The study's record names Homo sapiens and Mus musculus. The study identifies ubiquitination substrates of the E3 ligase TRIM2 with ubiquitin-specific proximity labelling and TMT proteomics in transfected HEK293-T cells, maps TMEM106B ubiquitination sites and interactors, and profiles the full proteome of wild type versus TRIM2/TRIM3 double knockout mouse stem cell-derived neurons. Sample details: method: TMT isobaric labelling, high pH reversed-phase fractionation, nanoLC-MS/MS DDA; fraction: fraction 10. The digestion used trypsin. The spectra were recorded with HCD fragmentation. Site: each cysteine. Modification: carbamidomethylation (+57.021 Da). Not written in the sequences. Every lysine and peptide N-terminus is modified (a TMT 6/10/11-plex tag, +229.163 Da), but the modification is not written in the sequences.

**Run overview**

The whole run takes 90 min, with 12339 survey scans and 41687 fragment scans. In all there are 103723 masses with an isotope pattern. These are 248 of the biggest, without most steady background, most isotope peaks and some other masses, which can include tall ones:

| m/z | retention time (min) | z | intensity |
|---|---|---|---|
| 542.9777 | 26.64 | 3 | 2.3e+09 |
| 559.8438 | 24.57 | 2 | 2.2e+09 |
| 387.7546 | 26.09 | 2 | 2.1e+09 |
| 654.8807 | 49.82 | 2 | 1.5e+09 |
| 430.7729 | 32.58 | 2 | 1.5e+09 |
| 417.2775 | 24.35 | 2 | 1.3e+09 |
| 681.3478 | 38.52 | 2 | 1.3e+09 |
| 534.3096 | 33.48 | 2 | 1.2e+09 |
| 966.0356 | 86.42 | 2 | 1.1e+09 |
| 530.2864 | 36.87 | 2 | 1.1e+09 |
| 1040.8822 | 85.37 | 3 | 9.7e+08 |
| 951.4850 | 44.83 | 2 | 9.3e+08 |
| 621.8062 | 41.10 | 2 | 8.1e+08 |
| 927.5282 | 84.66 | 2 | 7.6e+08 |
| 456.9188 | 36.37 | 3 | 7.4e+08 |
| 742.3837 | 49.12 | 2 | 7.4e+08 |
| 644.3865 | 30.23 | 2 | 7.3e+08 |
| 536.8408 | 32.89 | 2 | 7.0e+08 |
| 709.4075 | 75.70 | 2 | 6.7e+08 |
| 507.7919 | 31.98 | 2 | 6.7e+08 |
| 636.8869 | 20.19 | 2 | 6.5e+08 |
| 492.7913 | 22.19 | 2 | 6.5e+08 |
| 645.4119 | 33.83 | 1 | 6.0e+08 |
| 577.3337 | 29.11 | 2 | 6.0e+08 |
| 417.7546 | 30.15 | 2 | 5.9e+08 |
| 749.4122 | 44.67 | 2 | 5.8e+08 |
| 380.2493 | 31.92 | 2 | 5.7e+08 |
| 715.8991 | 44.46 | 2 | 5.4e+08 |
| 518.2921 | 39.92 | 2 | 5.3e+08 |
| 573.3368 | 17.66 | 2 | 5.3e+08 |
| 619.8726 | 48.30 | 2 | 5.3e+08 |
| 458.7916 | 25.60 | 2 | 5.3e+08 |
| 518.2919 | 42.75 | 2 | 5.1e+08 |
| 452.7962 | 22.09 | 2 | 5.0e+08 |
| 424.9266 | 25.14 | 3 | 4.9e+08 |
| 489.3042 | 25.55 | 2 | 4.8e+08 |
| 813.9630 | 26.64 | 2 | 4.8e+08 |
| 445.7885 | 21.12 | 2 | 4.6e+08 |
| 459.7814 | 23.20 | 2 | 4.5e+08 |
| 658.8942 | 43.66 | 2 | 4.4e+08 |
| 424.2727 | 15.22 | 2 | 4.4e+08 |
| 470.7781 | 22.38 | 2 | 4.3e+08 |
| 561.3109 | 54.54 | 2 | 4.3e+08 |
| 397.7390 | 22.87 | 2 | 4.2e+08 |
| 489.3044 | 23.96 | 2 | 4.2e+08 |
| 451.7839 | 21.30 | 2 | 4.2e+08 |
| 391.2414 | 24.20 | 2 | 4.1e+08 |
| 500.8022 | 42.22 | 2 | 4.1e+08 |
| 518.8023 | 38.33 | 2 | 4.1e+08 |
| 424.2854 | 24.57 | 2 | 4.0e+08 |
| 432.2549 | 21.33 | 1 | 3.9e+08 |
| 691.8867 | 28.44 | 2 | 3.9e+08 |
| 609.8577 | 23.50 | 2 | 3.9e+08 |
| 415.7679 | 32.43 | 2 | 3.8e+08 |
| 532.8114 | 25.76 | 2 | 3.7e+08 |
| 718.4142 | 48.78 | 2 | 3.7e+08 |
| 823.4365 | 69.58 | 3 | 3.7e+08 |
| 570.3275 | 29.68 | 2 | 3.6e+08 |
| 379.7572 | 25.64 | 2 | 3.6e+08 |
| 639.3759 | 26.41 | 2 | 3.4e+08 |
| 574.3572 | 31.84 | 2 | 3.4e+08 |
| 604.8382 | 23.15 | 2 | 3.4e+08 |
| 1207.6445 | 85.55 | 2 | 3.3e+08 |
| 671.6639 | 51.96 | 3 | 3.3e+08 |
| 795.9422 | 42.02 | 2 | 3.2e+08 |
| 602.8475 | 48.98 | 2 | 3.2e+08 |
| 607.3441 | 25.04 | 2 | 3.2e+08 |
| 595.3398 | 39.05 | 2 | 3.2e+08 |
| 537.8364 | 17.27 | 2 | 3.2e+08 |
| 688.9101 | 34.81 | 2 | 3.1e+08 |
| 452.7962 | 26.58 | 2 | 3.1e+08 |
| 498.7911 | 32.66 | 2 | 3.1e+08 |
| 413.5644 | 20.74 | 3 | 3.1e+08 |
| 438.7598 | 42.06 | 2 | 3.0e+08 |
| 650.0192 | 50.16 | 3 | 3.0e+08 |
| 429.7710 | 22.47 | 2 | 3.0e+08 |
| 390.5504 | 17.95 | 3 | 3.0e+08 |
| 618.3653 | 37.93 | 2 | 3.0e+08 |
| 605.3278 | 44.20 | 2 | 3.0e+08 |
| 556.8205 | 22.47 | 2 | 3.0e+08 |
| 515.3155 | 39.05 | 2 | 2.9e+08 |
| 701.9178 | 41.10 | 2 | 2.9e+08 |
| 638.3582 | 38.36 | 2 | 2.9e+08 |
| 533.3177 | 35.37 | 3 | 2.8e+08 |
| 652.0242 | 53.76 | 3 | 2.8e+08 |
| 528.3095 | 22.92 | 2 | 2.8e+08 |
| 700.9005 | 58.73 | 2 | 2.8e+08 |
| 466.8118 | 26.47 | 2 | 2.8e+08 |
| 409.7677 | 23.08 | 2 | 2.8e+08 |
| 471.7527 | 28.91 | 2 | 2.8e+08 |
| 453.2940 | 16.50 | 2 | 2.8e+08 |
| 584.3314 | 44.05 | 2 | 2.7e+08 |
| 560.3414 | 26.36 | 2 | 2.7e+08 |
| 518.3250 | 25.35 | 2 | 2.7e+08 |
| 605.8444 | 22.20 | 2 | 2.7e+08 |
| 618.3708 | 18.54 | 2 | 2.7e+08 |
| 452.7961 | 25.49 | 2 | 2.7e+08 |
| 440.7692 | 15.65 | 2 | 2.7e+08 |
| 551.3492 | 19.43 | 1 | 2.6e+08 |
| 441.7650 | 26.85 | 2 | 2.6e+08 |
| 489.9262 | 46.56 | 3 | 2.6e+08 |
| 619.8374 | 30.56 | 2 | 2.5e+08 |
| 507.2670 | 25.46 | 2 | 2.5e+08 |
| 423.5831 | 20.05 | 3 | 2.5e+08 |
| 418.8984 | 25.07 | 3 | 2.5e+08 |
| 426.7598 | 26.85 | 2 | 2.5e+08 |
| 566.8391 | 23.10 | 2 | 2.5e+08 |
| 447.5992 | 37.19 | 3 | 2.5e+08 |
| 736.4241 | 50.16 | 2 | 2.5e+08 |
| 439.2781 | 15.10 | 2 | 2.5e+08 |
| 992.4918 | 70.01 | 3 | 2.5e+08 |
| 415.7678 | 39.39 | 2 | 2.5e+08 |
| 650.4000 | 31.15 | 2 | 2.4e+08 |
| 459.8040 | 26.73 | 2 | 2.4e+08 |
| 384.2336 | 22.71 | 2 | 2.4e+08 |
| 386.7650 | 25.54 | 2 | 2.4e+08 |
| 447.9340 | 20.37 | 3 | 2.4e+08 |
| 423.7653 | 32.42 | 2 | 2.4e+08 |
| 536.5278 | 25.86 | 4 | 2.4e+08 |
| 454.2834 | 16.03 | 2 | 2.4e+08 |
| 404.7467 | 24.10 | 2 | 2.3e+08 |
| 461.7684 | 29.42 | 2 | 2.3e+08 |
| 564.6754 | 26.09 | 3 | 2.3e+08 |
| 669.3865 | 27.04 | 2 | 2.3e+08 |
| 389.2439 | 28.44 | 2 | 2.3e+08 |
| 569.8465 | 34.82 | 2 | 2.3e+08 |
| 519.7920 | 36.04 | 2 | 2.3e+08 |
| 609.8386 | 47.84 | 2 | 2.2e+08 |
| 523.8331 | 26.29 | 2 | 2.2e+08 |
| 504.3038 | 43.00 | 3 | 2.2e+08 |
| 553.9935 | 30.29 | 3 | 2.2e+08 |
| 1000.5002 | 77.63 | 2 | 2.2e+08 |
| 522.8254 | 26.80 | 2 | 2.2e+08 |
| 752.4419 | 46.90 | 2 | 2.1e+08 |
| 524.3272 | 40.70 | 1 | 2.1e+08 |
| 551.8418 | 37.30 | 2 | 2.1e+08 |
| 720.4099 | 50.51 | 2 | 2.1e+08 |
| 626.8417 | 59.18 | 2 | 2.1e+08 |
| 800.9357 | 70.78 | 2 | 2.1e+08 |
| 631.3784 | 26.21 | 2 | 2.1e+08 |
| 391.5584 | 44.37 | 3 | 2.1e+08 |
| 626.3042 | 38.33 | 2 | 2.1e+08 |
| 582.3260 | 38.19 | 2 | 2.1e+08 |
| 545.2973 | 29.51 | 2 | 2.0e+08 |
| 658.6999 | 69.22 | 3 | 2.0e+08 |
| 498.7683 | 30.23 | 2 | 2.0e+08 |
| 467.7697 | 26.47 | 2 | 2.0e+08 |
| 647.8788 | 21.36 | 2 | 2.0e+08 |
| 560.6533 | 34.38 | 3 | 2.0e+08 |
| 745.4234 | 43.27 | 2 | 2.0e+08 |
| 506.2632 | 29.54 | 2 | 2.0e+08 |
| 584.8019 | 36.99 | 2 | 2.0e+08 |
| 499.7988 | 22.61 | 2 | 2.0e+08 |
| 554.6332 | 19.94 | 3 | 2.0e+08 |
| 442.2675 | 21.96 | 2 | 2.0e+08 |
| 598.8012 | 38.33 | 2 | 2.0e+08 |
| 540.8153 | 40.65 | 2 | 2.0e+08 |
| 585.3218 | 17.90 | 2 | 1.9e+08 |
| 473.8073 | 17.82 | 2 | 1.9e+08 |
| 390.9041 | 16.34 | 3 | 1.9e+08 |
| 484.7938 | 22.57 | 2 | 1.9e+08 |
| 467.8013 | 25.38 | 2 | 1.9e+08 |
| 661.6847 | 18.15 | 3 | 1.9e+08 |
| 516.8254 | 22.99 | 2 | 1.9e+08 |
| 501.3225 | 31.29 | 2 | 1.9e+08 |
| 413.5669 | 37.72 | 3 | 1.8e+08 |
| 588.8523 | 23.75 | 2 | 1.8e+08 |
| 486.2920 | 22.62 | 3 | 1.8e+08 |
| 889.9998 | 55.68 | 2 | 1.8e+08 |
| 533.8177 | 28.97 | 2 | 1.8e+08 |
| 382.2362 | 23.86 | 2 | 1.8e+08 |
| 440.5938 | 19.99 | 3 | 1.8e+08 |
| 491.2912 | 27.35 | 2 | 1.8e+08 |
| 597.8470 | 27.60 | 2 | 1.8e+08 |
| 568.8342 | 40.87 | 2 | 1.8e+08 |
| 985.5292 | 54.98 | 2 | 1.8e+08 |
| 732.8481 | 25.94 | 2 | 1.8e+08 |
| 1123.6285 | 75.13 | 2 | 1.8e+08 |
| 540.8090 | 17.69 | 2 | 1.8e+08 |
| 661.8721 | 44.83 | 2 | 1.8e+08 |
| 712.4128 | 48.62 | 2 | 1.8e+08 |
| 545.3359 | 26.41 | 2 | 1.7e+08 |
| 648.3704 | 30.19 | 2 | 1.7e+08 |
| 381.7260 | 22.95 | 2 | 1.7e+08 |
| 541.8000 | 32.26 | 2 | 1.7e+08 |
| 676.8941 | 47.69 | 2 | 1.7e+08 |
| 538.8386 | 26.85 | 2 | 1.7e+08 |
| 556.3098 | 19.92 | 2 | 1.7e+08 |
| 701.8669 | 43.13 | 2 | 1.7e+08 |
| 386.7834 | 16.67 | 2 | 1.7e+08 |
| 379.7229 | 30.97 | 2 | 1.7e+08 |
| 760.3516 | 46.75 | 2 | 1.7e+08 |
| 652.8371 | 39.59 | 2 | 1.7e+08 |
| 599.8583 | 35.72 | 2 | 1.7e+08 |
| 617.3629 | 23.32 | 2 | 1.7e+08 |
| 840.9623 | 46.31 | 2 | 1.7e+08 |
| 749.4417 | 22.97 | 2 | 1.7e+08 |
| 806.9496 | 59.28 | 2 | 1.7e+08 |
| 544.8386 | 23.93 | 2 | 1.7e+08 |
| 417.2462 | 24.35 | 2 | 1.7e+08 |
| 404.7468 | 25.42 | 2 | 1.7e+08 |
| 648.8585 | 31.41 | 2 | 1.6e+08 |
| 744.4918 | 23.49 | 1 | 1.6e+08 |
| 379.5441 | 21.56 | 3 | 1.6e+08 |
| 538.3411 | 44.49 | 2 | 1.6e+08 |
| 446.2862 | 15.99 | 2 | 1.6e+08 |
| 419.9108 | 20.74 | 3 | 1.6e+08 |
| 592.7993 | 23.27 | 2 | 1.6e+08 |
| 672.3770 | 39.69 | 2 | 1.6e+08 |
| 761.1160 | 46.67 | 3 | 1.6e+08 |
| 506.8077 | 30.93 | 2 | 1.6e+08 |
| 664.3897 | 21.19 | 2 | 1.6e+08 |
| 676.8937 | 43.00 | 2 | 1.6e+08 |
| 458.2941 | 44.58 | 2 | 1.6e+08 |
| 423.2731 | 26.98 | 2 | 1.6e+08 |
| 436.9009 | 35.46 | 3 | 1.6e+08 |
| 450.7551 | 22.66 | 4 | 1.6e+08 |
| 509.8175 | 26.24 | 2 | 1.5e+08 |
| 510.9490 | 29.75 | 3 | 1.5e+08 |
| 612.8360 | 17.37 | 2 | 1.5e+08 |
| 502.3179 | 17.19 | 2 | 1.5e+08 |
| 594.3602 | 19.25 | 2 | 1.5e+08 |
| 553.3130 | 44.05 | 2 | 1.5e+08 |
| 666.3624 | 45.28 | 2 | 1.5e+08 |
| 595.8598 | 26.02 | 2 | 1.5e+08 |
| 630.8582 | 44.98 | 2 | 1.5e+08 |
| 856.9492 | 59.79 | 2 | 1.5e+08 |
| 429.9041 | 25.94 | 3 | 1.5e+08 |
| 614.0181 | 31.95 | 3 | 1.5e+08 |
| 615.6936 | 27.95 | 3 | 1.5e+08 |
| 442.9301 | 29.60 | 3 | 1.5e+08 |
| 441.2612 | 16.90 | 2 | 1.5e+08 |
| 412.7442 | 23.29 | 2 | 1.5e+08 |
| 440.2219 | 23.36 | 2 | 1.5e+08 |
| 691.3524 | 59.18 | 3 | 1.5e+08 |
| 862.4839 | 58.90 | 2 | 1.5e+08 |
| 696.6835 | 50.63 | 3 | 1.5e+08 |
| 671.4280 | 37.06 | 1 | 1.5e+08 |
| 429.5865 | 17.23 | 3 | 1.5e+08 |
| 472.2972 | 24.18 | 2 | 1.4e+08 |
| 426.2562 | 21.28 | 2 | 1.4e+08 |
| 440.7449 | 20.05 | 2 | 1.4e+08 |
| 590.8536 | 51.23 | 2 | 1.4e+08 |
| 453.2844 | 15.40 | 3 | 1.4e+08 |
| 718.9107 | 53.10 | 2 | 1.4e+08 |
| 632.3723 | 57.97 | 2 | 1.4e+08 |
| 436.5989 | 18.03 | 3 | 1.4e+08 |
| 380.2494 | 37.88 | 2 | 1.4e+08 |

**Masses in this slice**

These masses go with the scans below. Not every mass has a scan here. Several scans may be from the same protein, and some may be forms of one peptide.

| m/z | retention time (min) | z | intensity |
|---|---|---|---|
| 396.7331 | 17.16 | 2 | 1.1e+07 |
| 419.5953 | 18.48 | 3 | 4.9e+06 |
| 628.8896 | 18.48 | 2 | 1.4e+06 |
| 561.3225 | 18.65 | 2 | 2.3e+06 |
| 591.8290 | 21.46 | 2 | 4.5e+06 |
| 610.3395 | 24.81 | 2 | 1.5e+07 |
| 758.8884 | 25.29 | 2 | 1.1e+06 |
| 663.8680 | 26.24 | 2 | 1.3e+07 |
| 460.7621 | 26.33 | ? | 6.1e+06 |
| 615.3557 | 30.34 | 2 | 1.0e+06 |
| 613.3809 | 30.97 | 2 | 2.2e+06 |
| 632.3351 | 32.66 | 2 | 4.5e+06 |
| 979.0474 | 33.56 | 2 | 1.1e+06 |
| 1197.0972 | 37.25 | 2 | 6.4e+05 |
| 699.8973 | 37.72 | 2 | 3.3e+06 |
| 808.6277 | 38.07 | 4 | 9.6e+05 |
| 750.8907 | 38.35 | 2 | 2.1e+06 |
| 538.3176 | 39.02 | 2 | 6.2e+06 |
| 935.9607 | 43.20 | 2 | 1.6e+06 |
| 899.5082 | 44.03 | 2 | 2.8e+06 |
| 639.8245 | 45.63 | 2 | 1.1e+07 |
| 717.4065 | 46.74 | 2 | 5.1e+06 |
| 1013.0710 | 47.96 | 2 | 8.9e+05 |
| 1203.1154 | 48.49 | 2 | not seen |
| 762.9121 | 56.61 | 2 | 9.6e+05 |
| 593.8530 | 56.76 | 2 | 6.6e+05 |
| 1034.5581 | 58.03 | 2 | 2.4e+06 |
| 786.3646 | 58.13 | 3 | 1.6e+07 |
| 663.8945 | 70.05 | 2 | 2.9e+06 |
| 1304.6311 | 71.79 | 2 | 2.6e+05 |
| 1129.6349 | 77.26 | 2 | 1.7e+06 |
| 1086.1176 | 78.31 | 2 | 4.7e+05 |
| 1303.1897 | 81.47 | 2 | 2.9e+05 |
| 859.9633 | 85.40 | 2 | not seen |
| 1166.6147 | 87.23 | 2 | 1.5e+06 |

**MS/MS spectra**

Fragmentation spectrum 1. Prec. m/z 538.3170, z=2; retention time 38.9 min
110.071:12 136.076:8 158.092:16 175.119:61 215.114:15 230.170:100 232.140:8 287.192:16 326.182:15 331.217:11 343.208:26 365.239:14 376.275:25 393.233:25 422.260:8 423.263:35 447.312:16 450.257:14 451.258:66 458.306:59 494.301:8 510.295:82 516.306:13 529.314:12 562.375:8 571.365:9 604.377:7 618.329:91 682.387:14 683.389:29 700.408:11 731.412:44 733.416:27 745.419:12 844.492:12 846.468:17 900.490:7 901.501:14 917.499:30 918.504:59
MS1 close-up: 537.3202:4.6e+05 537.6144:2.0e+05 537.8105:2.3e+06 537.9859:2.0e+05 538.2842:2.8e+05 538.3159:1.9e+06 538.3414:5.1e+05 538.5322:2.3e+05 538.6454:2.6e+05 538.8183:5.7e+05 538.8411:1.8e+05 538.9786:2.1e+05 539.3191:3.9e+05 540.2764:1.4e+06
Fragment ions:
y1 +R	175.119
y2 +G	232.140
y4 +LI	458.306
y7 +ATD	745.419
b1 +T	331.217
b4 +ATD	618.329
b5 +L	731.412
b6 +I	844.492
y1-NH3	158.092
y2-NH3	215.114
parent-H2O^2	529.314
whole tag	230.170
Proposed sequence: TATDLIGR
Estimated probability: 98%
From: WD repeat-containing protein 7 (Wdr7, Q920I9)

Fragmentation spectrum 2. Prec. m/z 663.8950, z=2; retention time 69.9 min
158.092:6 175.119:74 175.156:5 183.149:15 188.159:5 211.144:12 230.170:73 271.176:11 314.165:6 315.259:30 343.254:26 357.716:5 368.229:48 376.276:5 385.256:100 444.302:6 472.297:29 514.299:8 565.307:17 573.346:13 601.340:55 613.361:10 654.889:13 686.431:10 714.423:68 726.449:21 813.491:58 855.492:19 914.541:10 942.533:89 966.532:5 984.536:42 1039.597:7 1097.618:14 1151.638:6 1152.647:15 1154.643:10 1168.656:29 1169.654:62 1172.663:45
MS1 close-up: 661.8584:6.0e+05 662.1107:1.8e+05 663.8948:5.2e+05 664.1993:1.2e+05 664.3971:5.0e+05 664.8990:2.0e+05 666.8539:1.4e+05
Fragment ions:
y1 +R	175.119
y3 +PL	385.256
y4 +E	514.299
y5 +V	613.361
y6 +I	726.449
y7 +E	855.492
y8 +E	984.536
b1 +I	343.254
b2 +E	472.297
b3 +E	601.340
b4 +I	714.423
b5 +V	813.491
b6 +E	942.533
y1-NH3	158.092
y2-NH3	271.176
y3-NH3	368.229
y8-H2O	966.532
a1	315.259
a2	444.302
a3	573.346
a4	686.431
a6	914.541
parent-H2O^2	654.889
internal PL-CO	183.149
internal PL	211.144
whole tag	230.170
Proposed sequence: IEEIVEPLR
Estimated probability: 99%
From: UDP-glucuronic acid decarboxylase 1 (Uxs1, Q91XL3)

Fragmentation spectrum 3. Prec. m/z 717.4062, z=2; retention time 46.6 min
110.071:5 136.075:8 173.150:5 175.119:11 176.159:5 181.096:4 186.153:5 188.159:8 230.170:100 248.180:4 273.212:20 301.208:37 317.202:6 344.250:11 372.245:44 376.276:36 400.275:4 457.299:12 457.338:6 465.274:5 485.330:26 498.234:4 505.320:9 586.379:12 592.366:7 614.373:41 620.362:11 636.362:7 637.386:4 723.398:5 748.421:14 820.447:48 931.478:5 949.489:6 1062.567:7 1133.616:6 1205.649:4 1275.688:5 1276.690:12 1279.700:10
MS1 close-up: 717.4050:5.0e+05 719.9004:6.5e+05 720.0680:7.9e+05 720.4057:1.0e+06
Fragment ions:
y1 +K	376.276
y2 +E	505.320
y3 +M	636.362
y4 +S	723.398
y5 +P	820.447
y6 +E	949.489
y7 +L	1062.567
y8 +A	1133.616
b1 +A	301.208
b2 +A	372.245
b3 +L	485.330
b4 +E	614.373
y6-H2O	931.478
a1	273.212
a2	344.250
a3	457.338
a4	586.379
whole tag	230.170
Proposed sequence: AALEPSMEK
Estimated probability: 99%
From: Growth hormone-inducible transmembrane protein (Ghitm, Q91VC9)

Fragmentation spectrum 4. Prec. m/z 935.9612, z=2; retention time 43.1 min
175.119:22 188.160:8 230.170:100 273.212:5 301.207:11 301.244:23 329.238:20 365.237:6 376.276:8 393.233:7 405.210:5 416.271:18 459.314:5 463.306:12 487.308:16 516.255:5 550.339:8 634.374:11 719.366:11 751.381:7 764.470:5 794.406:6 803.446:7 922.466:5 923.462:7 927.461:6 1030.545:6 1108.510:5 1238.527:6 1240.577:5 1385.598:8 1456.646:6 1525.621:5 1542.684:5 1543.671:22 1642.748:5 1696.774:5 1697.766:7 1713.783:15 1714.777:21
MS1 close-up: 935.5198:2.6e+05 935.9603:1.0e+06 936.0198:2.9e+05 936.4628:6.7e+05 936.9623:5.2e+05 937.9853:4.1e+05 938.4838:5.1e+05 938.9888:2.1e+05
Fragment ions:
y1 +R	175.119
y3 +TE	405.210
y6 +SVQ	719.366
y13	1542.684
b1 +V	329.238
b2 +S	416.271
b3 +A	487.308
b4 +F	634.374
b5 +C	794.406
b6 +Q	922.466
a1	301.244
a3	459.314
whole tag	230.170
Proposed sequence: VSAFCQTESVQTER
Estimated probability: 99%
From: CTTNBP2 N-terminal-like protein (Cttnbp2nl, Q99LJ0)

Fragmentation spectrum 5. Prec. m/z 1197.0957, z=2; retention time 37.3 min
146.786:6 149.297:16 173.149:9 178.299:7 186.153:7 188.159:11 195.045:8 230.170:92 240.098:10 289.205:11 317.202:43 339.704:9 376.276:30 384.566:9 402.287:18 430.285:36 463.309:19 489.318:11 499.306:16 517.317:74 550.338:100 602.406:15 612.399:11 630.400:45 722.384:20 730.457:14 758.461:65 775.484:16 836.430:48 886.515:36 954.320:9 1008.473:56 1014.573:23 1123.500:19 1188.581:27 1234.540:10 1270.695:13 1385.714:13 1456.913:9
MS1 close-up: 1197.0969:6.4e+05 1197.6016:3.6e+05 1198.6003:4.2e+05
Fragment ions:
y1 +K	376.276
y2 +S	463.309
y3 +S	550.338
y5 +GD	722.384
y6 +N	836.430
y8 +GD	1008.473
y9 +D	1123.500
b1 +S	317.202
b2 +L	430.285
b3 +S	517.317
b4 +L	630.400
b5 +Q	758.461
b6 +Q	886.515
b7 +Q	1014.573
b9 +QQ	1270.695
b10 +D	1385.714
y10-NH3	1234.540
b3-H2O	499.306
b4-H2O	612.399
a1	289.205
a2	402.287
a3	489.318
a4	602.406
parent-NH3^2	1188.581
whole tag	230.170
Proposed sequence: SLSLQQQQQDGDNGDSSK
Estimated probability: 99%
From: Ubiquitin carboxyl-terminal hydrolase 47 (Usp47, Q8BY87)

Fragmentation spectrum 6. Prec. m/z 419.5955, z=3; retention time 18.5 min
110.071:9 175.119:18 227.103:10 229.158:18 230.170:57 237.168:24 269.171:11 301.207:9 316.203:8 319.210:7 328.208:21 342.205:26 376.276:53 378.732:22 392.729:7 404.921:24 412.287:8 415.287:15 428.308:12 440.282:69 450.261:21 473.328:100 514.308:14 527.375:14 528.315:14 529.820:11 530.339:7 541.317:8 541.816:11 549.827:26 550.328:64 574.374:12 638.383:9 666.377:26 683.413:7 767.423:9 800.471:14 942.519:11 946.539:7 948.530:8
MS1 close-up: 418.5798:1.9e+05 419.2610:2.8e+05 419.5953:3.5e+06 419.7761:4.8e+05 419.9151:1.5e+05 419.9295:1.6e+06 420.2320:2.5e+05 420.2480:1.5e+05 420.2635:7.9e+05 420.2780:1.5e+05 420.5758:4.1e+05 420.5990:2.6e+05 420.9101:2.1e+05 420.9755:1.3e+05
Fragment ions:
y1 +K	376.276
y2 +P	473.328
y2^2	237.168
y3 +T	574.374
y5 +PE	800.471
b1 +A	301.207
b2^2 +R	229.158
b4^2 +PE	342.205
b5^2 +T	392.729
b2-NH3	440.282
b3-NH3^2	269.171
b4-NH3	666.377
b5-NH3	767.423
internal PE	227.103
whole tag	230.170
Proposed sequence: ARPETPK
Estimated probability: 99%
From: Nipped-B-like protein (Nipbl, Q6KCD5)

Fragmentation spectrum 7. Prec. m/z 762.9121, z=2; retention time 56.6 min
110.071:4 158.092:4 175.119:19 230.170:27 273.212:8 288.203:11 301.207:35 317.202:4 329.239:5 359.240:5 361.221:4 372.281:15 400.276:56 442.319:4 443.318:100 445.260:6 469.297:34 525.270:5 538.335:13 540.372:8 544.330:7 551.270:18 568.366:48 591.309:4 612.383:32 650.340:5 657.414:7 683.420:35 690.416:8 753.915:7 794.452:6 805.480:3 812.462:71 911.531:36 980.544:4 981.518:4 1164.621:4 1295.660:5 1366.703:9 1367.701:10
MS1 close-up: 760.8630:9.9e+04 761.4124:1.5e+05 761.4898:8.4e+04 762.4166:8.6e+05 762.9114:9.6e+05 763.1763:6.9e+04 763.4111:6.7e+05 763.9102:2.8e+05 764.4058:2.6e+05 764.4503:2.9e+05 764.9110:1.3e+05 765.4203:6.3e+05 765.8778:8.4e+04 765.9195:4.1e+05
Fragment ions: no assignments
Proposed sequence: no peptide assigned

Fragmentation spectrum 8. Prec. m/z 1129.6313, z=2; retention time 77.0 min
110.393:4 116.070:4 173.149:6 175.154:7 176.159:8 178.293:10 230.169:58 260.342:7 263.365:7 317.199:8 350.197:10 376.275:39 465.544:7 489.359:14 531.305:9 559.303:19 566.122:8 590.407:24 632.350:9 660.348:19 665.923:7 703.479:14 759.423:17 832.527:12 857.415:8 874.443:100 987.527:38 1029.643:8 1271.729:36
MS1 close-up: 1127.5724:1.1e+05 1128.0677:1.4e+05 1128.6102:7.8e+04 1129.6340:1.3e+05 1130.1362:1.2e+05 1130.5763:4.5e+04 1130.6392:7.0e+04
Fragment ions:
y1 +K	376.275
y2 +L	489.359
y3 +T	590.407
y4 +I	703.479
y5 +E	832.527
y9	1271.729
b1 +S	317.199
b3 +NQ	559.303
b4 +T	660.348
b5 +V	759.423
b6 +D	874.443
b7 +I	987.527
b6-NH3	857.415
a3	531.305
a4	632.350
whole tag	230.169
Proposed sequence: SNQTVDIPENVEITLK
Estimated probability: 99%
From: Large ribosomal subunit protein uL6 (Rpl9, P51410)

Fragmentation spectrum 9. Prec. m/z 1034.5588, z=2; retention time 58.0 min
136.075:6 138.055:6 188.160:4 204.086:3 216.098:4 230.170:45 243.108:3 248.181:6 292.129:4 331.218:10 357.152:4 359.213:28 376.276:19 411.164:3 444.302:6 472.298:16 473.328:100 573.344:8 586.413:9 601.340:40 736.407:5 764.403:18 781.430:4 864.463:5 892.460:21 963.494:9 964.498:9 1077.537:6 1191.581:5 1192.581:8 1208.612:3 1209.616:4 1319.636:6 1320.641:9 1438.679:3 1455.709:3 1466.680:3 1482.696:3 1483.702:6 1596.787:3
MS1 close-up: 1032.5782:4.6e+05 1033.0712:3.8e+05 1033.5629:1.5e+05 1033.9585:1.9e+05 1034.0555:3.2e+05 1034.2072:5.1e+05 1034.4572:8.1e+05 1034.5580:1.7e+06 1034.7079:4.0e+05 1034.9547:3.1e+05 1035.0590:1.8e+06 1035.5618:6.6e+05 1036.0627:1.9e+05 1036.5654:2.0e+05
Fragment ions:
y1 +K	376.276
y2 +P	473.328
y3 +I	586.413
b1 +E	359.213
b2 +L	472.298
b3 +E	601.340
b4 +Y	764.403
b5 +Q	892.460
b6 +A	963.494
b7 +N	1077.537
b8 +N	1191.581
b9 +Q	1319.636
b10 +Y	1482.696
a1	331.218
a2	444.302
a3	573.344
a4	736.407
a5	864.463
internal NQ	243.108
internal YQ	292.129
internal NNQ	357.152
Y immonium	136.075
whole tag	230.170
b6 M+1	964.498
b9 M+1	1320.641
b10 M+1	1483.702
Proposed sequence: ELEYQANNQYIPK
Estimated probability: 99%
From: UDP-glucuronic acid decarboxylase 1 (Uxs1, Q91XL3)

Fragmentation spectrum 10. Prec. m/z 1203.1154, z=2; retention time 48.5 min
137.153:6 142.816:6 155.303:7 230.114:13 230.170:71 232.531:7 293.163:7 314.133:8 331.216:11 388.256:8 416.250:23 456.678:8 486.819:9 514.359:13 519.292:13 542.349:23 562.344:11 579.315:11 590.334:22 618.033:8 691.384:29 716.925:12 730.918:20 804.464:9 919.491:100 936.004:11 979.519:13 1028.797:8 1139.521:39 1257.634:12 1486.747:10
Fragment ions:
y2 +PN	230.114
y12	1486.747
b1 +T	331.216
b3 +ST	519.292
b4 +A	590.334
b5 +T	691.384
b6 +I	804.464
b7 +D	919.491
b10^2 +PSK	730.918
b14^2	936.004
b15^2 +S	979.519
internal SPE	314.133
internal PSK	542.349
whole tag	230.170
Proposed sequence: TSTATIDPSKPSPESMSPN
Estimated probability: 99%
From: Ribosomal RNA-processing protein 8 (Rrp8, Q9DB85)

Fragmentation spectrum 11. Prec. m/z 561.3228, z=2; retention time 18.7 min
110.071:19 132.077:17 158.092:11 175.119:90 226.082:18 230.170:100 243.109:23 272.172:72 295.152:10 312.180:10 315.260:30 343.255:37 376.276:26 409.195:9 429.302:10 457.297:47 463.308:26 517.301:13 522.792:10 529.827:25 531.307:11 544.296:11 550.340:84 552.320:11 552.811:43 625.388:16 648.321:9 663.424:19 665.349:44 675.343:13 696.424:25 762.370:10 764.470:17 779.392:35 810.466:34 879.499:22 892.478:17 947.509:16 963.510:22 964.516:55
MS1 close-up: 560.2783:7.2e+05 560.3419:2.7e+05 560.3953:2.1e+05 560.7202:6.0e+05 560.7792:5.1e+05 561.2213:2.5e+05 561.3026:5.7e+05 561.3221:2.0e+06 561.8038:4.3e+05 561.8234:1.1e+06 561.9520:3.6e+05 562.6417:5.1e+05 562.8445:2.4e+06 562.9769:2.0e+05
Fragment ions:
y1 +R	175.119
y2 +H	312.180
y6	665.349
y7 +N	779.392
b1 +L	343.255
b2 +N	457.297
b4 +PA	625.388
b5 +A	696.424
b6 +N	810.466
y1-NH3	158.092
y2-NH3	295.152
y3-NH3	409.195
y6-NH3	648.321
y7-NH3	762.370
a1	315.260
a2	429.302
parent-H2O^2	552.320
parent-NH3^2	552.811
H immonium	110.071
whole tag	230.170
Proposed sequence: LNPAANHR
Estimated probability: 99%
From: Glycerophosphodiester phosphodiesterase 1 (Gde1, Q9JL56)

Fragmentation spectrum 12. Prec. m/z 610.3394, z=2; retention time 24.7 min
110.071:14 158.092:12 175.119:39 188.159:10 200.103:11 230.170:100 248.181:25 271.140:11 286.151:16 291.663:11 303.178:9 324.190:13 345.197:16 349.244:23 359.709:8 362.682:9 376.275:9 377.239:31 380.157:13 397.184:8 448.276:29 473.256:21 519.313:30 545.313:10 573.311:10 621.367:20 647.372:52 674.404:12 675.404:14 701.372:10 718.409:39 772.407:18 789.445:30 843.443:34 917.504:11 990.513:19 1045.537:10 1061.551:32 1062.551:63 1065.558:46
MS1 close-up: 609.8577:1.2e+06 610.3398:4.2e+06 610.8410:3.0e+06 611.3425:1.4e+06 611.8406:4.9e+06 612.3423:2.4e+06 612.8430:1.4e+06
Fragment ions:
y1 +R	175.119
y2 +Q	303.178
y5 +AAQ	573.311
y6 +Q	701.372
y7 +A	772.407
y8 +A	843.443
b1 +F	377.239
b2 +A	448.276
b3 +A	519.313
b4 +Q	647.372
b5 +A	718.409
b6 +A	789.445
b7 +Q	917.504
y1-NH3	158.092
y2-NH3	286.151
a1	349.244
internal AQ	200.103
internal AAQ	271.140
whole tag	230.170
Proposed sequence: FAAQAAQQR
Estimated probability: 99%
From: Copine-1 (Cpne1, Q8C166)

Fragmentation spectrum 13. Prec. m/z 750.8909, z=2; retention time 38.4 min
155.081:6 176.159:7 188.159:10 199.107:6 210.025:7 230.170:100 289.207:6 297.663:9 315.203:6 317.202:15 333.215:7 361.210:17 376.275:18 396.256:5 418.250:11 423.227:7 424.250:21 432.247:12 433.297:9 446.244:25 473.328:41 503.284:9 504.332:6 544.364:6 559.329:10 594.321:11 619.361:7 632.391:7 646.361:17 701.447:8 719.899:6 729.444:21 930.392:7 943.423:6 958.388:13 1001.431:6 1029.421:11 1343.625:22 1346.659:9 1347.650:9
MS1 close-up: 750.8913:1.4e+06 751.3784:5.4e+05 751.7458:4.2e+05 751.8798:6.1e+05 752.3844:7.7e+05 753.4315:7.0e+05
Fragment ions:
y1 +K	376.275
y2 +G	433.297
y4 +EG	619.361
b1 +M	361.210
b2 +A	432.247
b3 +A	503.284
a1	333.215
whole tag	230.170
Proposed sequence: MAAYTDEGGK
Estimated probability: 90%
From: Interleukin-6 receptor subunit beta (Il6st, Q00560)

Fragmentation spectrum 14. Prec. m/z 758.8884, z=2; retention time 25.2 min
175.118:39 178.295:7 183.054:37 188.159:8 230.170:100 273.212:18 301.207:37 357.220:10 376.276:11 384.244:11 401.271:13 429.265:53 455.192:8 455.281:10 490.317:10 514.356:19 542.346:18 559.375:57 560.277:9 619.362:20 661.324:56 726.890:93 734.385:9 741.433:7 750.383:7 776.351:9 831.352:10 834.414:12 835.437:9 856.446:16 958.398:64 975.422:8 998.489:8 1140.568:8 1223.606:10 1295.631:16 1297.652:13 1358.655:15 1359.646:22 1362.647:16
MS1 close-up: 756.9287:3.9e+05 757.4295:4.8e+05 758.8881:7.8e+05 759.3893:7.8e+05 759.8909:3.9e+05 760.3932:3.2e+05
Fragment ions:
y1 +K	376.276
y3 +GG	490.317
y4 +E	619.362
y5 +D	734.385
y6 +T	835.437
y7 +Y	998.489
y9 +AA	1140.568
b2-CH4SO	384.244
b3-CH4SO	455.281
b6-CH4SO	834.414
parent-CH4SO^2	726.890
parent-NH3^2	750.383
whole tag	230.170
Proposed sequence: M[Oxidation]AAYTDEGGK
Estimated probability: 90%
From: Interleukin-6 receptor subunit beta (Il6st, Q00560)

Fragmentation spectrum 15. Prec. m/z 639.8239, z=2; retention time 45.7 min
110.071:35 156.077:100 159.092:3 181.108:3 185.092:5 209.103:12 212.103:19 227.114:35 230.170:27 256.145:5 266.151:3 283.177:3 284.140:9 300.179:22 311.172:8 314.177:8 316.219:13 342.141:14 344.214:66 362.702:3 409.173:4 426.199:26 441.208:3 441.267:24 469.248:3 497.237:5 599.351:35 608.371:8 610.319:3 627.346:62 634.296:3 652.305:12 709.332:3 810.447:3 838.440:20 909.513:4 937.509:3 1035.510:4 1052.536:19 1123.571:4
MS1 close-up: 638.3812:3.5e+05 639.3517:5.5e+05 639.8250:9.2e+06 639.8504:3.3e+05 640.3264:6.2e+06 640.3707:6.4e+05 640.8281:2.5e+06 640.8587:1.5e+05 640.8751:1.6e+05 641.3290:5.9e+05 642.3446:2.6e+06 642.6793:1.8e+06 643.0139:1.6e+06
Fragment ions: no assignments
Proposed sequence: unassigned

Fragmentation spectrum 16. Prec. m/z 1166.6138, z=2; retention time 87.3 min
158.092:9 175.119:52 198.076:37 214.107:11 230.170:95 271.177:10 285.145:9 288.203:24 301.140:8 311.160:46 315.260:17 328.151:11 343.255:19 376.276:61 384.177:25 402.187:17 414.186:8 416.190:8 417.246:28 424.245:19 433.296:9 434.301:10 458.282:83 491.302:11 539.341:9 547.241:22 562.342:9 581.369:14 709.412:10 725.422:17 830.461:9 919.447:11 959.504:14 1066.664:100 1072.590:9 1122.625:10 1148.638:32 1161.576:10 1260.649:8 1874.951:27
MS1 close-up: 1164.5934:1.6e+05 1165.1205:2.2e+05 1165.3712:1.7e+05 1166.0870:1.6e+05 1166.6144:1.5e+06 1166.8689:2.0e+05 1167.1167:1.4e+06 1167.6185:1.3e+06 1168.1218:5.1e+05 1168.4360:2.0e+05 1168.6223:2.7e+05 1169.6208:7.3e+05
Fragment ions:
y1 +R	175.119
y2 +L	288.203
y3 +E	417.246
y8	919.447
y10 +LE	1161.576
y11 +V	1260.649
y16	1874.951
b1 +L	343.255
b2 +D	458.282
b5 +PFQ	830.461
b6 +E	959.504
b7 +L	1072.590
y1-NH3	158.092
y2-NH3	271.177
a1	315.260
whole tag	230.170
Proposed sequence: LDPFQELVLESNSVDELR
Estimated probability: 99%
From: Ubiquitin carboxyl-terminal hydrolase 47 (Usp47, Q8BY87)

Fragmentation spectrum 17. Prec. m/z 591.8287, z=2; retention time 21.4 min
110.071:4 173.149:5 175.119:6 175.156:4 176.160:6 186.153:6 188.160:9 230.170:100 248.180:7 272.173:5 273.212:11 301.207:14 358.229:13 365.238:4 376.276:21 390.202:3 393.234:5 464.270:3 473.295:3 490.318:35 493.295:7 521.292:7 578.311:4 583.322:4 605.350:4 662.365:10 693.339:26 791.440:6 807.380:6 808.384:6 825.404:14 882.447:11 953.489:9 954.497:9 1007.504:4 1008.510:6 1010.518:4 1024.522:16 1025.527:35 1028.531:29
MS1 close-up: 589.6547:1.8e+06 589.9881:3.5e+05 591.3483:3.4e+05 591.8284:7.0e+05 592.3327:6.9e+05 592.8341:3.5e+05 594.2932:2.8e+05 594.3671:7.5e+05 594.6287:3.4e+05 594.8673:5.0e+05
Fragment ions:
y1 +K	376.276
y2 +N	490.318
y3 +D	605.350
y4 +G	662.365
y6 +GY	882.447
b1 +A	301.207
b2 +G	358.229
b3 +Y	521.292
b4 +G	578.311
b5 +D	693.339
b6 +N	807.380
y2-NH3	473.295
a1	273.212
a3	493.295
parent-NH3^2	583.322
whole tag	230.170
Proposed sequence: AGYGDNK
Estimated probability: 99%
From: Homeobox protein Hox-B9 (Hoxb9, P20615)

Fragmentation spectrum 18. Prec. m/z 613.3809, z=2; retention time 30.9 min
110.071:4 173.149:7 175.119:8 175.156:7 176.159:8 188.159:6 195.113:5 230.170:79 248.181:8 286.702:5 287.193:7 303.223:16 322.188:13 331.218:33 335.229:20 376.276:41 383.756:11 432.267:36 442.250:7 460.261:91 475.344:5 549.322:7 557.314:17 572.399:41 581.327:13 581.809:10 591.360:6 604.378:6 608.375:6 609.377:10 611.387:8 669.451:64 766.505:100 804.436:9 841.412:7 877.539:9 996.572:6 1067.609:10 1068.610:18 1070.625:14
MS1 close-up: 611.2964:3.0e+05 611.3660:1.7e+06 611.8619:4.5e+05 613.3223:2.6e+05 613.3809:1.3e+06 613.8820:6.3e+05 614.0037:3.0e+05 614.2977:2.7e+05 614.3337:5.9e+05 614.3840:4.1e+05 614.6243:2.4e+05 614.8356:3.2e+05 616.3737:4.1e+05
Fragment ions:
y1 +K	376.276
y2 +V	475.344
y3 +P	572.399
y4 +P	669.451
y4^2	335.229
y5 +P	766.505
y5^2	383.756
b1 +T	331.218
b2 +E	460.261
b3 +P	557.314
y6-H2O	877.539
b2-H2O	442.250
a1	303.223
a2	432.267
parent-H2O^2	604.378
internal PP	195.113
whole tag	230.170
Proposed sequence: TEPPPVK
Estimated probability: 99%
From: DNA polymerase delta subunit 3 (Pold3, Q9EQ28)

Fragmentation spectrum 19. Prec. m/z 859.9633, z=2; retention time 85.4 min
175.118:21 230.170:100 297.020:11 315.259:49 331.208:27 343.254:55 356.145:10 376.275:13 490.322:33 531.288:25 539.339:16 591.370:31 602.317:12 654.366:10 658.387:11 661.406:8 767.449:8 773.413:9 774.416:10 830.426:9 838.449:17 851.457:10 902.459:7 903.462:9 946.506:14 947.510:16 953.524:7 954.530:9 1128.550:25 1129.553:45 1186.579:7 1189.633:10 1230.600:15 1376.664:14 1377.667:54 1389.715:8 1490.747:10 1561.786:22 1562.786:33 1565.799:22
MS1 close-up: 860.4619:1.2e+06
Fragment ions:
y1 +R	175.118
y3 +VG	331.208
y5 +AE	531.288
y7 +LE	773.413
y8 +E	902.459
y10 +PE	1128.550
y12 +FT	1376.664
b1 +I	343.254
b2 +F	490.322
b3 +T	591.370
b6 +PEE	946.506
a1	315.259
internal PEE	356.145
whole tag	230.170
b6 M+1	947.510
Proposed sequence: IFTPEELEAEVGR
Estimated probability: 99%
From: Heat shock 70 kDa protein 13 (Hspa13, Q8BM72)

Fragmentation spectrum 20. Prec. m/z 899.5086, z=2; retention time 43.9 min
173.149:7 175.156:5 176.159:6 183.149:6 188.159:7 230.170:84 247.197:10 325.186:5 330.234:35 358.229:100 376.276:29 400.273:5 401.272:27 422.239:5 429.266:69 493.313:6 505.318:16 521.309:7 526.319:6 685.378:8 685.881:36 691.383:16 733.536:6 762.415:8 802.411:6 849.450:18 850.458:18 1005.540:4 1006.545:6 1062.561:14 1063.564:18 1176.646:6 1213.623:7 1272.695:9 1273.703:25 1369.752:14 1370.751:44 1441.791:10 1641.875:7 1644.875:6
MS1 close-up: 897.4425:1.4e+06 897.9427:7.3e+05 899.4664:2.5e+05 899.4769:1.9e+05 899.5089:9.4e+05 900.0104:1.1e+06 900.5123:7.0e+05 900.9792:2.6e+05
Fragment ions:
y1 +K	376.276
y2 +E	505.318
y4 +GE	691.383
y5 +A	762.415
y6 +S	849.450
y8 +GV	1005.540
y9 +G	1062.561
y11 +PL	1272.695
y12 +P	1369.752
y12^2	685.378
b1 +Q	358.229
b2 +A	429.266
b3 +P	526.319
a1	330.234
a2	401.272
internal PLGG	325.186
internal PPLGG	422.239
internal PPLGGV	521.309
whole tag	230.170
y6 M+1	850.458
y9 M+1	1063.564
Proposed sequence: QAPPLGGVSAGEEK
Estimated probability: 99%
From: Ribosomal RNA-processing protein 8 (Rrp8, Q9DB85)

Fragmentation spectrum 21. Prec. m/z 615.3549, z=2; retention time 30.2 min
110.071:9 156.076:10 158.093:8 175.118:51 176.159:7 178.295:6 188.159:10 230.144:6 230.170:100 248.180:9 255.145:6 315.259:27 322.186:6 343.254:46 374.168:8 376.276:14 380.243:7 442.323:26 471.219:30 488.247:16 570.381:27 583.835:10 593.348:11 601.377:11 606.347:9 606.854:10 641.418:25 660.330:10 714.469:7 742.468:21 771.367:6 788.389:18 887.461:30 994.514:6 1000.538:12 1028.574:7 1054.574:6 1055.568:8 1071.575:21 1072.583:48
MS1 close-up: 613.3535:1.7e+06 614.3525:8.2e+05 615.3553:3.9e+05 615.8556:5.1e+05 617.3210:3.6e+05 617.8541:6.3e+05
Fragment ions:
y1 +R	175.118
y4 +PSE	488.247
y6 +AT	660.330
y7 +Q	788.389
y8 +V	887.461
b1 +L	343.254
b2 +V	442.323
b3 +Q	570.381
b4 +A	641.418
b5 +T	742.468
y1-NH3	158.093
y3-NH3	374.168
y4-NH3	471.219
y7-NH3	771.367
a1	315.259
a5	714.469
parent-H2O^2	606.347
whole tag	230.170
parent-H2O^2 M+1	606.854
Proposed sequence: LVQATPSER
Estimated probability: 99%
From: Zinc finger protein 446 (Zfp446, Q8C9M8)

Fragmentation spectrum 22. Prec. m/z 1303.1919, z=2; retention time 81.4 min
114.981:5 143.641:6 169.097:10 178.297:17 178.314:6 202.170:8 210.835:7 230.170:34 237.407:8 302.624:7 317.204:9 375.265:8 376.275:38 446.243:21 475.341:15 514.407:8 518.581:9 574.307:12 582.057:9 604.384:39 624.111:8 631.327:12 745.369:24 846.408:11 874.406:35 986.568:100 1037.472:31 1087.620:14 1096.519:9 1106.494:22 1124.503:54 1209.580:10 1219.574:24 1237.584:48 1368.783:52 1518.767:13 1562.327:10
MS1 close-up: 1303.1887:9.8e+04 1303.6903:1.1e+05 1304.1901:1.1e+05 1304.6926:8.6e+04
Fragment ions:
y1 +K	376.275
y2 +V	475.341
y3 +E	604.384
y7	986.568
y8 +T	1087.620
y11 +PAL	1368.783
b1 +S	317.204
b2 +E	446.243
b3 +Q	574.307
b4 +G	631.327
b5 +N	745.369
b6 +E	874.406
b7 +Y	1037.472
b8 +S	1124.503
b9 +L	1237.584
b12 +PAL	1518.767
b8-H2O	1106.494
b9-H2O	1219.574
a6	846.408
internal PA	169.097
whole tag	230.170
Proposed sequence: SEQGNEYSLPALTPGLDEVK
Estimated probability: 99%
From: Paired box protein Pax-2 (Pax2, P32114)

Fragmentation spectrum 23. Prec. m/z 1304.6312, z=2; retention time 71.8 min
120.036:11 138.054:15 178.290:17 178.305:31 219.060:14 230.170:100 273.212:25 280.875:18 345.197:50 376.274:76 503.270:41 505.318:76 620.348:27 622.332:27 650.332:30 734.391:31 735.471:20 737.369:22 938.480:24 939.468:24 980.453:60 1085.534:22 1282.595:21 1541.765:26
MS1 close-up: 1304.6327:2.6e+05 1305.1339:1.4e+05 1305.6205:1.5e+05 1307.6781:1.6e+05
Fragment ions:
y1 +K	376.274
y2 +E	505.318
y3 +D	620.348
y4 +N	734.391
y6 +GF	938.480
y7 +F	1085.534
y11	1541.765
b1 +D	345.197
b3 +TG	503.270
b4 +F	650.332
b5 +S	737.369
b7 +QD	980.453
whole tag	230.170
Proposed sequence: DTGFSQDSSLQQFGFNDEK
Estimated probability: 99%
From: Protein phosphatase 6, regulatory subunit 3 (Ppp6r3, A0A286YCG3)

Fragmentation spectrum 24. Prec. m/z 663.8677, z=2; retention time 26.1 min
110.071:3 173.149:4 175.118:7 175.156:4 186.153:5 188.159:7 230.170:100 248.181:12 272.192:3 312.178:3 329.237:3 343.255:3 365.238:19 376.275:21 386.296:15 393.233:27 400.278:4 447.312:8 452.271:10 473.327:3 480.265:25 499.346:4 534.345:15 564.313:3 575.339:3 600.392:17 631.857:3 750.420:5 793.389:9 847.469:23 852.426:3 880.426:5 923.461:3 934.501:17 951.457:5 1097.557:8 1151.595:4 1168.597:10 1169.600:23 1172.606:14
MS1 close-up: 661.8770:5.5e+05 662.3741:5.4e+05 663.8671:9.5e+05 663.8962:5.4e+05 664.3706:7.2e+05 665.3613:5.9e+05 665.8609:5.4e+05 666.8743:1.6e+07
Fragment ions:
y1 +K	376.275
y2 +A	447.312
y3 +S	534.345
y5 +SE	750.420
y6 +P	847.469
y7 +S	934.501
b1 +Y	393.233
b2 +S	480.265
b5 +PSE	793.389
b6 +S	880.426
b7 +A	951.457
a1	365.238
a2	452.271
a6	852.426
a7	923.461
whole tag	230.170
Proposed sequence: YSPSESAK
Estimated probability: 99%
From: Nipped-B-like protein (Nipbl, Q6KCD5)

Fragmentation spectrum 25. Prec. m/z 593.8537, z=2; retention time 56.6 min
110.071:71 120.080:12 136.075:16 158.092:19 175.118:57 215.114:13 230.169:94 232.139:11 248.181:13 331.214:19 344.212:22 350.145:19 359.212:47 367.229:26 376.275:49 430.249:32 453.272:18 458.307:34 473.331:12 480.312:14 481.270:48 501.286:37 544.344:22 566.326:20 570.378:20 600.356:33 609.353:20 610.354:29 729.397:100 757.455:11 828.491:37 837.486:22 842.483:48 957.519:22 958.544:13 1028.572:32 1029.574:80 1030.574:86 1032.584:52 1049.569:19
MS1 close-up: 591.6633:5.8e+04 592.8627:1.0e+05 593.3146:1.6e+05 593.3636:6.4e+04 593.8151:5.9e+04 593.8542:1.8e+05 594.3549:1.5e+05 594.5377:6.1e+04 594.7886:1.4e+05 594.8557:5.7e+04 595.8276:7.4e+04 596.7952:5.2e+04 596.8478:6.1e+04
Fragment ions:
y1 +R	175.118
y2 +G	232.139
y4 +LL	458.307
y7 +AVE	757.455
y8 +A	828.491
b1 +E	359.212
b2 +A	430.249
b3 +A	501.286
b4 +V	600.356
b5 +E	729.397
b6 +L	842.483
y1-NH3	158.092
y2-NH3	215.114
a1	331.214
whole tag	230.169
Proposed sequence: EAAVELLGR
Estimated probability: 99%
From: Nipped-B-like protein (Nipbl, Q6KCD5)

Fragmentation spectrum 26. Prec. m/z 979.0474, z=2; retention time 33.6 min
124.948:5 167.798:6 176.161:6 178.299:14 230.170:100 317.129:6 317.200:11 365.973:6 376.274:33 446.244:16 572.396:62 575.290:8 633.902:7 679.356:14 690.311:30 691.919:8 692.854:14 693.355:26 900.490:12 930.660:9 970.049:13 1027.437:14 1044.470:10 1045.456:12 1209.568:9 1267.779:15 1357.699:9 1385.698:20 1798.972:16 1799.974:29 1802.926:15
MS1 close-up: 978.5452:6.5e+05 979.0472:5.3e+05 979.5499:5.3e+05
Fragment ions:
y1 +K	376.274
y3 +PV	572.396
y7^2	633.902
b1 +S	317.200
b2 +E	446.244
b3 +E	575.290
b4 +D	690.311
b7 +SSY	1027.437
b8^2 +K	692.854
parent-NH3^2	970.049
whole tag	230.170
b8^2 M+1	693.355
Proposed sequence: SEEDSSYKPVK isolated at M+1
Estimated probability: 99%
From: Nipped-B-like protein (Nipbl, Q6KCD5)

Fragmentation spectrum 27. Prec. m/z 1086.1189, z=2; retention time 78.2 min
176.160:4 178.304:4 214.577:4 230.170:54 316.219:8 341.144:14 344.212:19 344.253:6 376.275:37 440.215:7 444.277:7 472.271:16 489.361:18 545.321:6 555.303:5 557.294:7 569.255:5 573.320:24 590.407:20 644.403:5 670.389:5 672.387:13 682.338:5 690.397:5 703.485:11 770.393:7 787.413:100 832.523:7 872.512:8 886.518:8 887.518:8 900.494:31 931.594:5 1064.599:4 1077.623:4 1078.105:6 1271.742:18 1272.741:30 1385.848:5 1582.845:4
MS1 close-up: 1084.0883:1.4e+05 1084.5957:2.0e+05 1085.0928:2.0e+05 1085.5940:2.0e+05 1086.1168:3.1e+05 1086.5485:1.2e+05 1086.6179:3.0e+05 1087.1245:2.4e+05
Relative to scan 8, the neutral mass is about 87.02 Da lighter. Recurring here: that scan's y1, y2, y3, y4, y5 and y9. Shifted by that mass: that scan's b3 to 472.271 (b2 here), b4 to 573.320 (b3 here), b5 to 672.387 (b4 here), b6 to 787.413 (b5 here), b7 to 900.494 (b6 here).
Fragment ions:
y1 +K	376.275
y2 +L	489.361
y3 +T	590.407
y4 +I	703.485
y5 +E	832.523
y6 +V	931.594
y9 +PEN	1271.742
b1 +N	344.212
b2 +Q	472.271
b3 +T	573.320
b4 +V	672.387
b5 +D	787.413
b6 +I	900.494
b3-H2O	555.303
b5-NH3	770.393
a1	316.219
a2	444.277
a3	545.321
parent-NH3^2	1077.623
internal PEN	341.144
internal PENV	440.215
internal PENVE	569.255
internal PENVEI	682.338
whole tag	230.170
Proposed sequence: NQTVDIPENVEITLK
Estimated probability: 99%
From: Large ribosomal subunit protein uL6 (Rpl9, P51410)

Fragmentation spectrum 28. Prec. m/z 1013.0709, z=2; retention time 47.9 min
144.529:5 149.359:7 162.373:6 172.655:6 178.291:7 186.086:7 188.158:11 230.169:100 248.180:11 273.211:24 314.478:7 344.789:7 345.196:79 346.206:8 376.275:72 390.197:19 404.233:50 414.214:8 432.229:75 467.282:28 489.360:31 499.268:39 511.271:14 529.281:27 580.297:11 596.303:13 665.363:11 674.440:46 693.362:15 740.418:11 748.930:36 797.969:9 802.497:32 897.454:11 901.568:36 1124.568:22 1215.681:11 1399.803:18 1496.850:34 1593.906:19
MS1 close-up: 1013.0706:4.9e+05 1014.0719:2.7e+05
Fragment ions:
y1 +K	376.275
y2 +I	489.360
y4 +GQ	674.440
y5 +Q	802.497
y6 +V	901.568
y11	1399.803
y12 +P	1496.850
y12^2	748.930
y13 +P	1593.906
b1 +D	345.196
b2 +S	432.229
b3 +P	529.281
b7	897.454
b9 +NI	1124.568
y12-NH3^2	740.418
b2-H2O	414.214
b3-H2O	511.271
a2	404.233
internal QG	186.086
internal PPSSNI	596.303
whole tag	230.169
Proposed sequence: DSPPPSSNIVQGQIK
Estimated probability: 99%
From: WD repeat-containing protein 7 (Wdr7, Q920I9)

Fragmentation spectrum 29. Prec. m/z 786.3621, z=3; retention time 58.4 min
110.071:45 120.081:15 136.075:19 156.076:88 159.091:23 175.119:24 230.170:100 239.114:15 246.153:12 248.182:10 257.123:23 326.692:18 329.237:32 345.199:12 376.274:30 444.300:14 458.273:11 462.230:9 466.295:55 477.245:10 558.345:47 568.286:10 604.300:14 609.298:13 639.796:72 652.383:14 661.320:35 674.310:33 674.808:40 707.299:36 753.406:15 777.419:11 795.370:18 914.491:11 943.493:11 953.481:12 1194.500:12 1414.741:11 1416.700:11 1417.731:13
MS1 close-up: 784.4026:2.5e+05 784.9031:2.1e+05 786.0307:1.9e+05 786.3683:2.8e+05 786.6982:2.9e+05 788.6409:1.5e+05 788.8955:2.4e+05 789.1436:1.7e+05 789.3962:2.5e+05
Fragment ions: no assignments
Proposed sequence: no peptide assigned

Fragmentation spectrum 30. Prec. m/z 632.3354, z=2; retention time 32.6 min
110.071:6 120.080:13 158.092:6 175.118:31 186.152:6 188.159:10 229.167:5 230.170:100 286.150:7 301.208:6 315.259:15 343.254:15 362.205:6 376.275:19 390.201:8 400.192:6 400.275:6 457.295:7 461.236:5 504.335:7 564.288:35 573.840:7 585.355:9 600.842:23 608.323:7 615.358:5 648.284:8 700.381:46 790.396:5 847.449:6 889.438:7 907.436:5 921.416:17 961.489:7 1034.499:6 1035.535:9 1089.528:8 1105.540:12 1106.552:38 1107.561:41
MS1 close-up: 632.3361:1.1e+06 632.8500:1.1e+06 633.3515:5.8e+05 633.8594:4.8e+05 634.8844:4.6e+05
Fragment ions:
y1 +R	175.118
y4 +FNQ	564.288
y8	921.416
b1 +L	343.254
b2 +G	400.275
b3 +G	457.295
b4 +Q	585.355
b5 +D	700.381
b6 +F	847.449
b7 +N	961.489
y1-NH3	158.092
y2-NH3	286.150
y3-NH3	400.192
a1	315.259
F immonium	120.080
whole tag	230.170
Proposed sequence: LGGQDFNQR
Estimated probability: 99%
From: Heat shock 70 kDa protein 13 (Hspa13, Q8BM72)

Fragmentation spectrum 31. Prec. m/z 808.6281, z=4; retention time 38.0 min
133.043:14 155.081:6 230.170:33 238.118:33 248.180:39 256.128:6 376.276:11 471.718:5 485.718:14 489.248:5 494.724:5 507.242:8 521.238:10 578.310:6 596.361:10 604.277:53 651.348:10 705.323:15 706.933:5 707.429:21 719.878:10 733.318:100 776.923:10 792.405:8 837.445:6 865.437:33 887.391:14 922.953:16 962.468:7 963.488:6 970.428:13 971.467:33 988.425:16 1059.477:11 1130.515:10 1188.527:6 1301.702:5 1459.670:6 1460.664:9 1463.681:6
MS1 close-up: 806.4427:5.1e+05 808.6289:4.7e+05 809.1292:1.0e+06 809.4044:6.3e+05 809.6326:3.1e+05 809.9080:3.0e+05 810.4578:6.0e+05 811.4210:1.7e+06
Fragment ions: no assignments
Proposed sequence: none found

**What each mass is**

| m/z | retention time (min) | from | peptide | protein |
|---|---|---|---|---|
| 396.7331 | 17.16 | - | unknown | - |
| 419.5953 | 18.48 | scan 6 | ARPETPK | Nipbl |
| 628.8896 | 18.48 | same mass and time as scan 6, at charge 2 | ARPETPK | Nipbl |
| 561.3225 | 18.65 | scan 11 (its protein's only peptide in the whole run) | LNPAANHR | Gde1 (rests on one peptide) |
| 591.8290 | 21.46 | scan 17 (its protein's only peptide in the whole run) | AGYGDNK | Hoxb9 (rests on one peptide) |
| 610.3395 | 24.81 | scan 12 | FAAQAAQQR | Cpne1 |
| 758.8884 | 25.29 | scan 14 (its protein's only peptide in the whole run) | M[Oxidation]AAYTDEGGK | Il6st (rests on one peptide) |
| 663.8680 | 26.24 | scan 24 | YSPSESAK | Nipbl |
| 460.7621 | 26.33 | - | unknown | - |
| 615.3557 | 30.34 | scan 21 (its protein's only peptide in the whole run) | LVQATPSER | Zfp446 (rests on one peptide) |
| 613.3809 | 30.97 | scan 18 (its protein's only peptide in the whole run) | TEPPPVK | Pold3 (rests on one peptide) |
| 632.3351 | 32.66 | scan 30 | LGGQDFNQR | Hspa13 |
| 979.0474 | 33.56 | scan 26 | SEEDSSYKPVK isolated at M+1 | Nipbl |
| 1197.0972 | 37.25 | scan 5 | SLSLQQQQQDGDNGDSSK | Usp47 |
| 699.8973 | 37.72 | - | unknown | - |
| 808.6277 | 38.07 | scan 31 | unknown | - |
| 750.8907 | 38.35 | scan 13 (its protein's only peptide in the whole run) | MAAYTDEGGK | Il6st (rests on one peptide) |
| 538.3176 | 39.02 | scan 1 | TATDLIGR | Wdr7 |
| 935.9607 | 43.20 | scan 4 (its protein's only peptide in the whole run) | VSAFCQTESVQTER | Cttnbp2nl (rests on one peptide) |
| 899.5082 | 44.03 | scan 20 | QAPPLGGVSAGEEK | Rrp8 |
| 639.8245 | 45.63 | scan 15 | unknown | - |
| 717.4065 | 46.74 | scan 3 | AALEPSMEK | Ghitm |
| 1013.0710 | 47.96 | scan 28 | DSPPPSSNIVQGQIK | Wdr7 |
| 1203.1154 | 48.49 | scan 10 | TSTATIDPSKPSPESMSPN | Rrp8 |
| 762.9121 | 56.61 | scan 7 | unknown | - |
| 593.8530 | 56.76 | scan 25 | EAAVELLGR | Nipbl |
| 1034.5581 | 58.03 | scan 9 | ELEYQANNQYIPK | Uxs1 |
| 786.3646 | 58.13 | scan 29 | unknown | - |
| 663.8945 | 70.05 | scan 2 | IEEIVEPLR | Uxs1 |
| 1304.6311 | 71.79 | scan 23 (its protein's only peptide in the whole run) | DTGFSQDSSLQQFGFNDEK | Ppp6r3 (rests on one peptide) |
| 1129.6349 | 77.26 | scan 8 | SNQTVDIPENVEITLK | Rpl9 |
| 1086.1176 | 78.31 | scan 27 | NQTVDIPENVEITLK | Rpl9 |
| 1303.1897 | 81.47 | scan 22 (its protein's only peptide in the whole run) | SEQGNEYSLPALTPGLDEVK | Pax2 (rests on one peptide) |
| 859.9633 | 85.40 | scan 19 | IFTPEELEAEVGR | Hspa13 |
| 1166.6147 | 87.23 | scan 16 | LDPFQELVLESNSVDELR | Usp47 |

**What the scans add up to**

- Scans 1 and 28: 2 peptides of WD repeat-containing protein 7 (Wdr7, Q920I9). These scans cover residues 934-948 and 1199-1206 of its 1489 residues.
- Scans 2 and 9: 2 peptides of UDP-glucuronic acid decarboxylase 1 (Uxs1, Q91XL3). These scans cover residues 55-63 and 394-406 of its 420 residues.
- Scans 5 and 16: 2 peptides of Ubiquitin carboxyl-terminal hydrolase 47 (Usp47, Q8BY87). These scans cover residues 882-899 and 1240-1257 of its 1376 residues.
- Scans 6, 24, 25 and 26: 4 peptides of Nipped-B-like protein (Nipbl, Q6KCD5). These scans cover residues 698-704, 1823-1831, 1952-1962 and 2561-2568 of its 2798 residues.
- Scans 8 and 27: 2 peptides of Large ribosomal subunit protein uL6 (Rpl9, P51410). These scans cover residues 6-21 of its 192 residues.
- Scans 10 and 20: 2 peptides of Ribosomal RNA-processing protein 8 (Rrp8, Q9DB85). These scans cover residues 119-132 and 161-179 of its 457 residues.
- Scans 19 and 30: 2 peptides of Heat shock 70 kDa protein 13 (Hspa13, Q8BM72). These scans cover residues 106-118 and 254-262 of its 471 residues.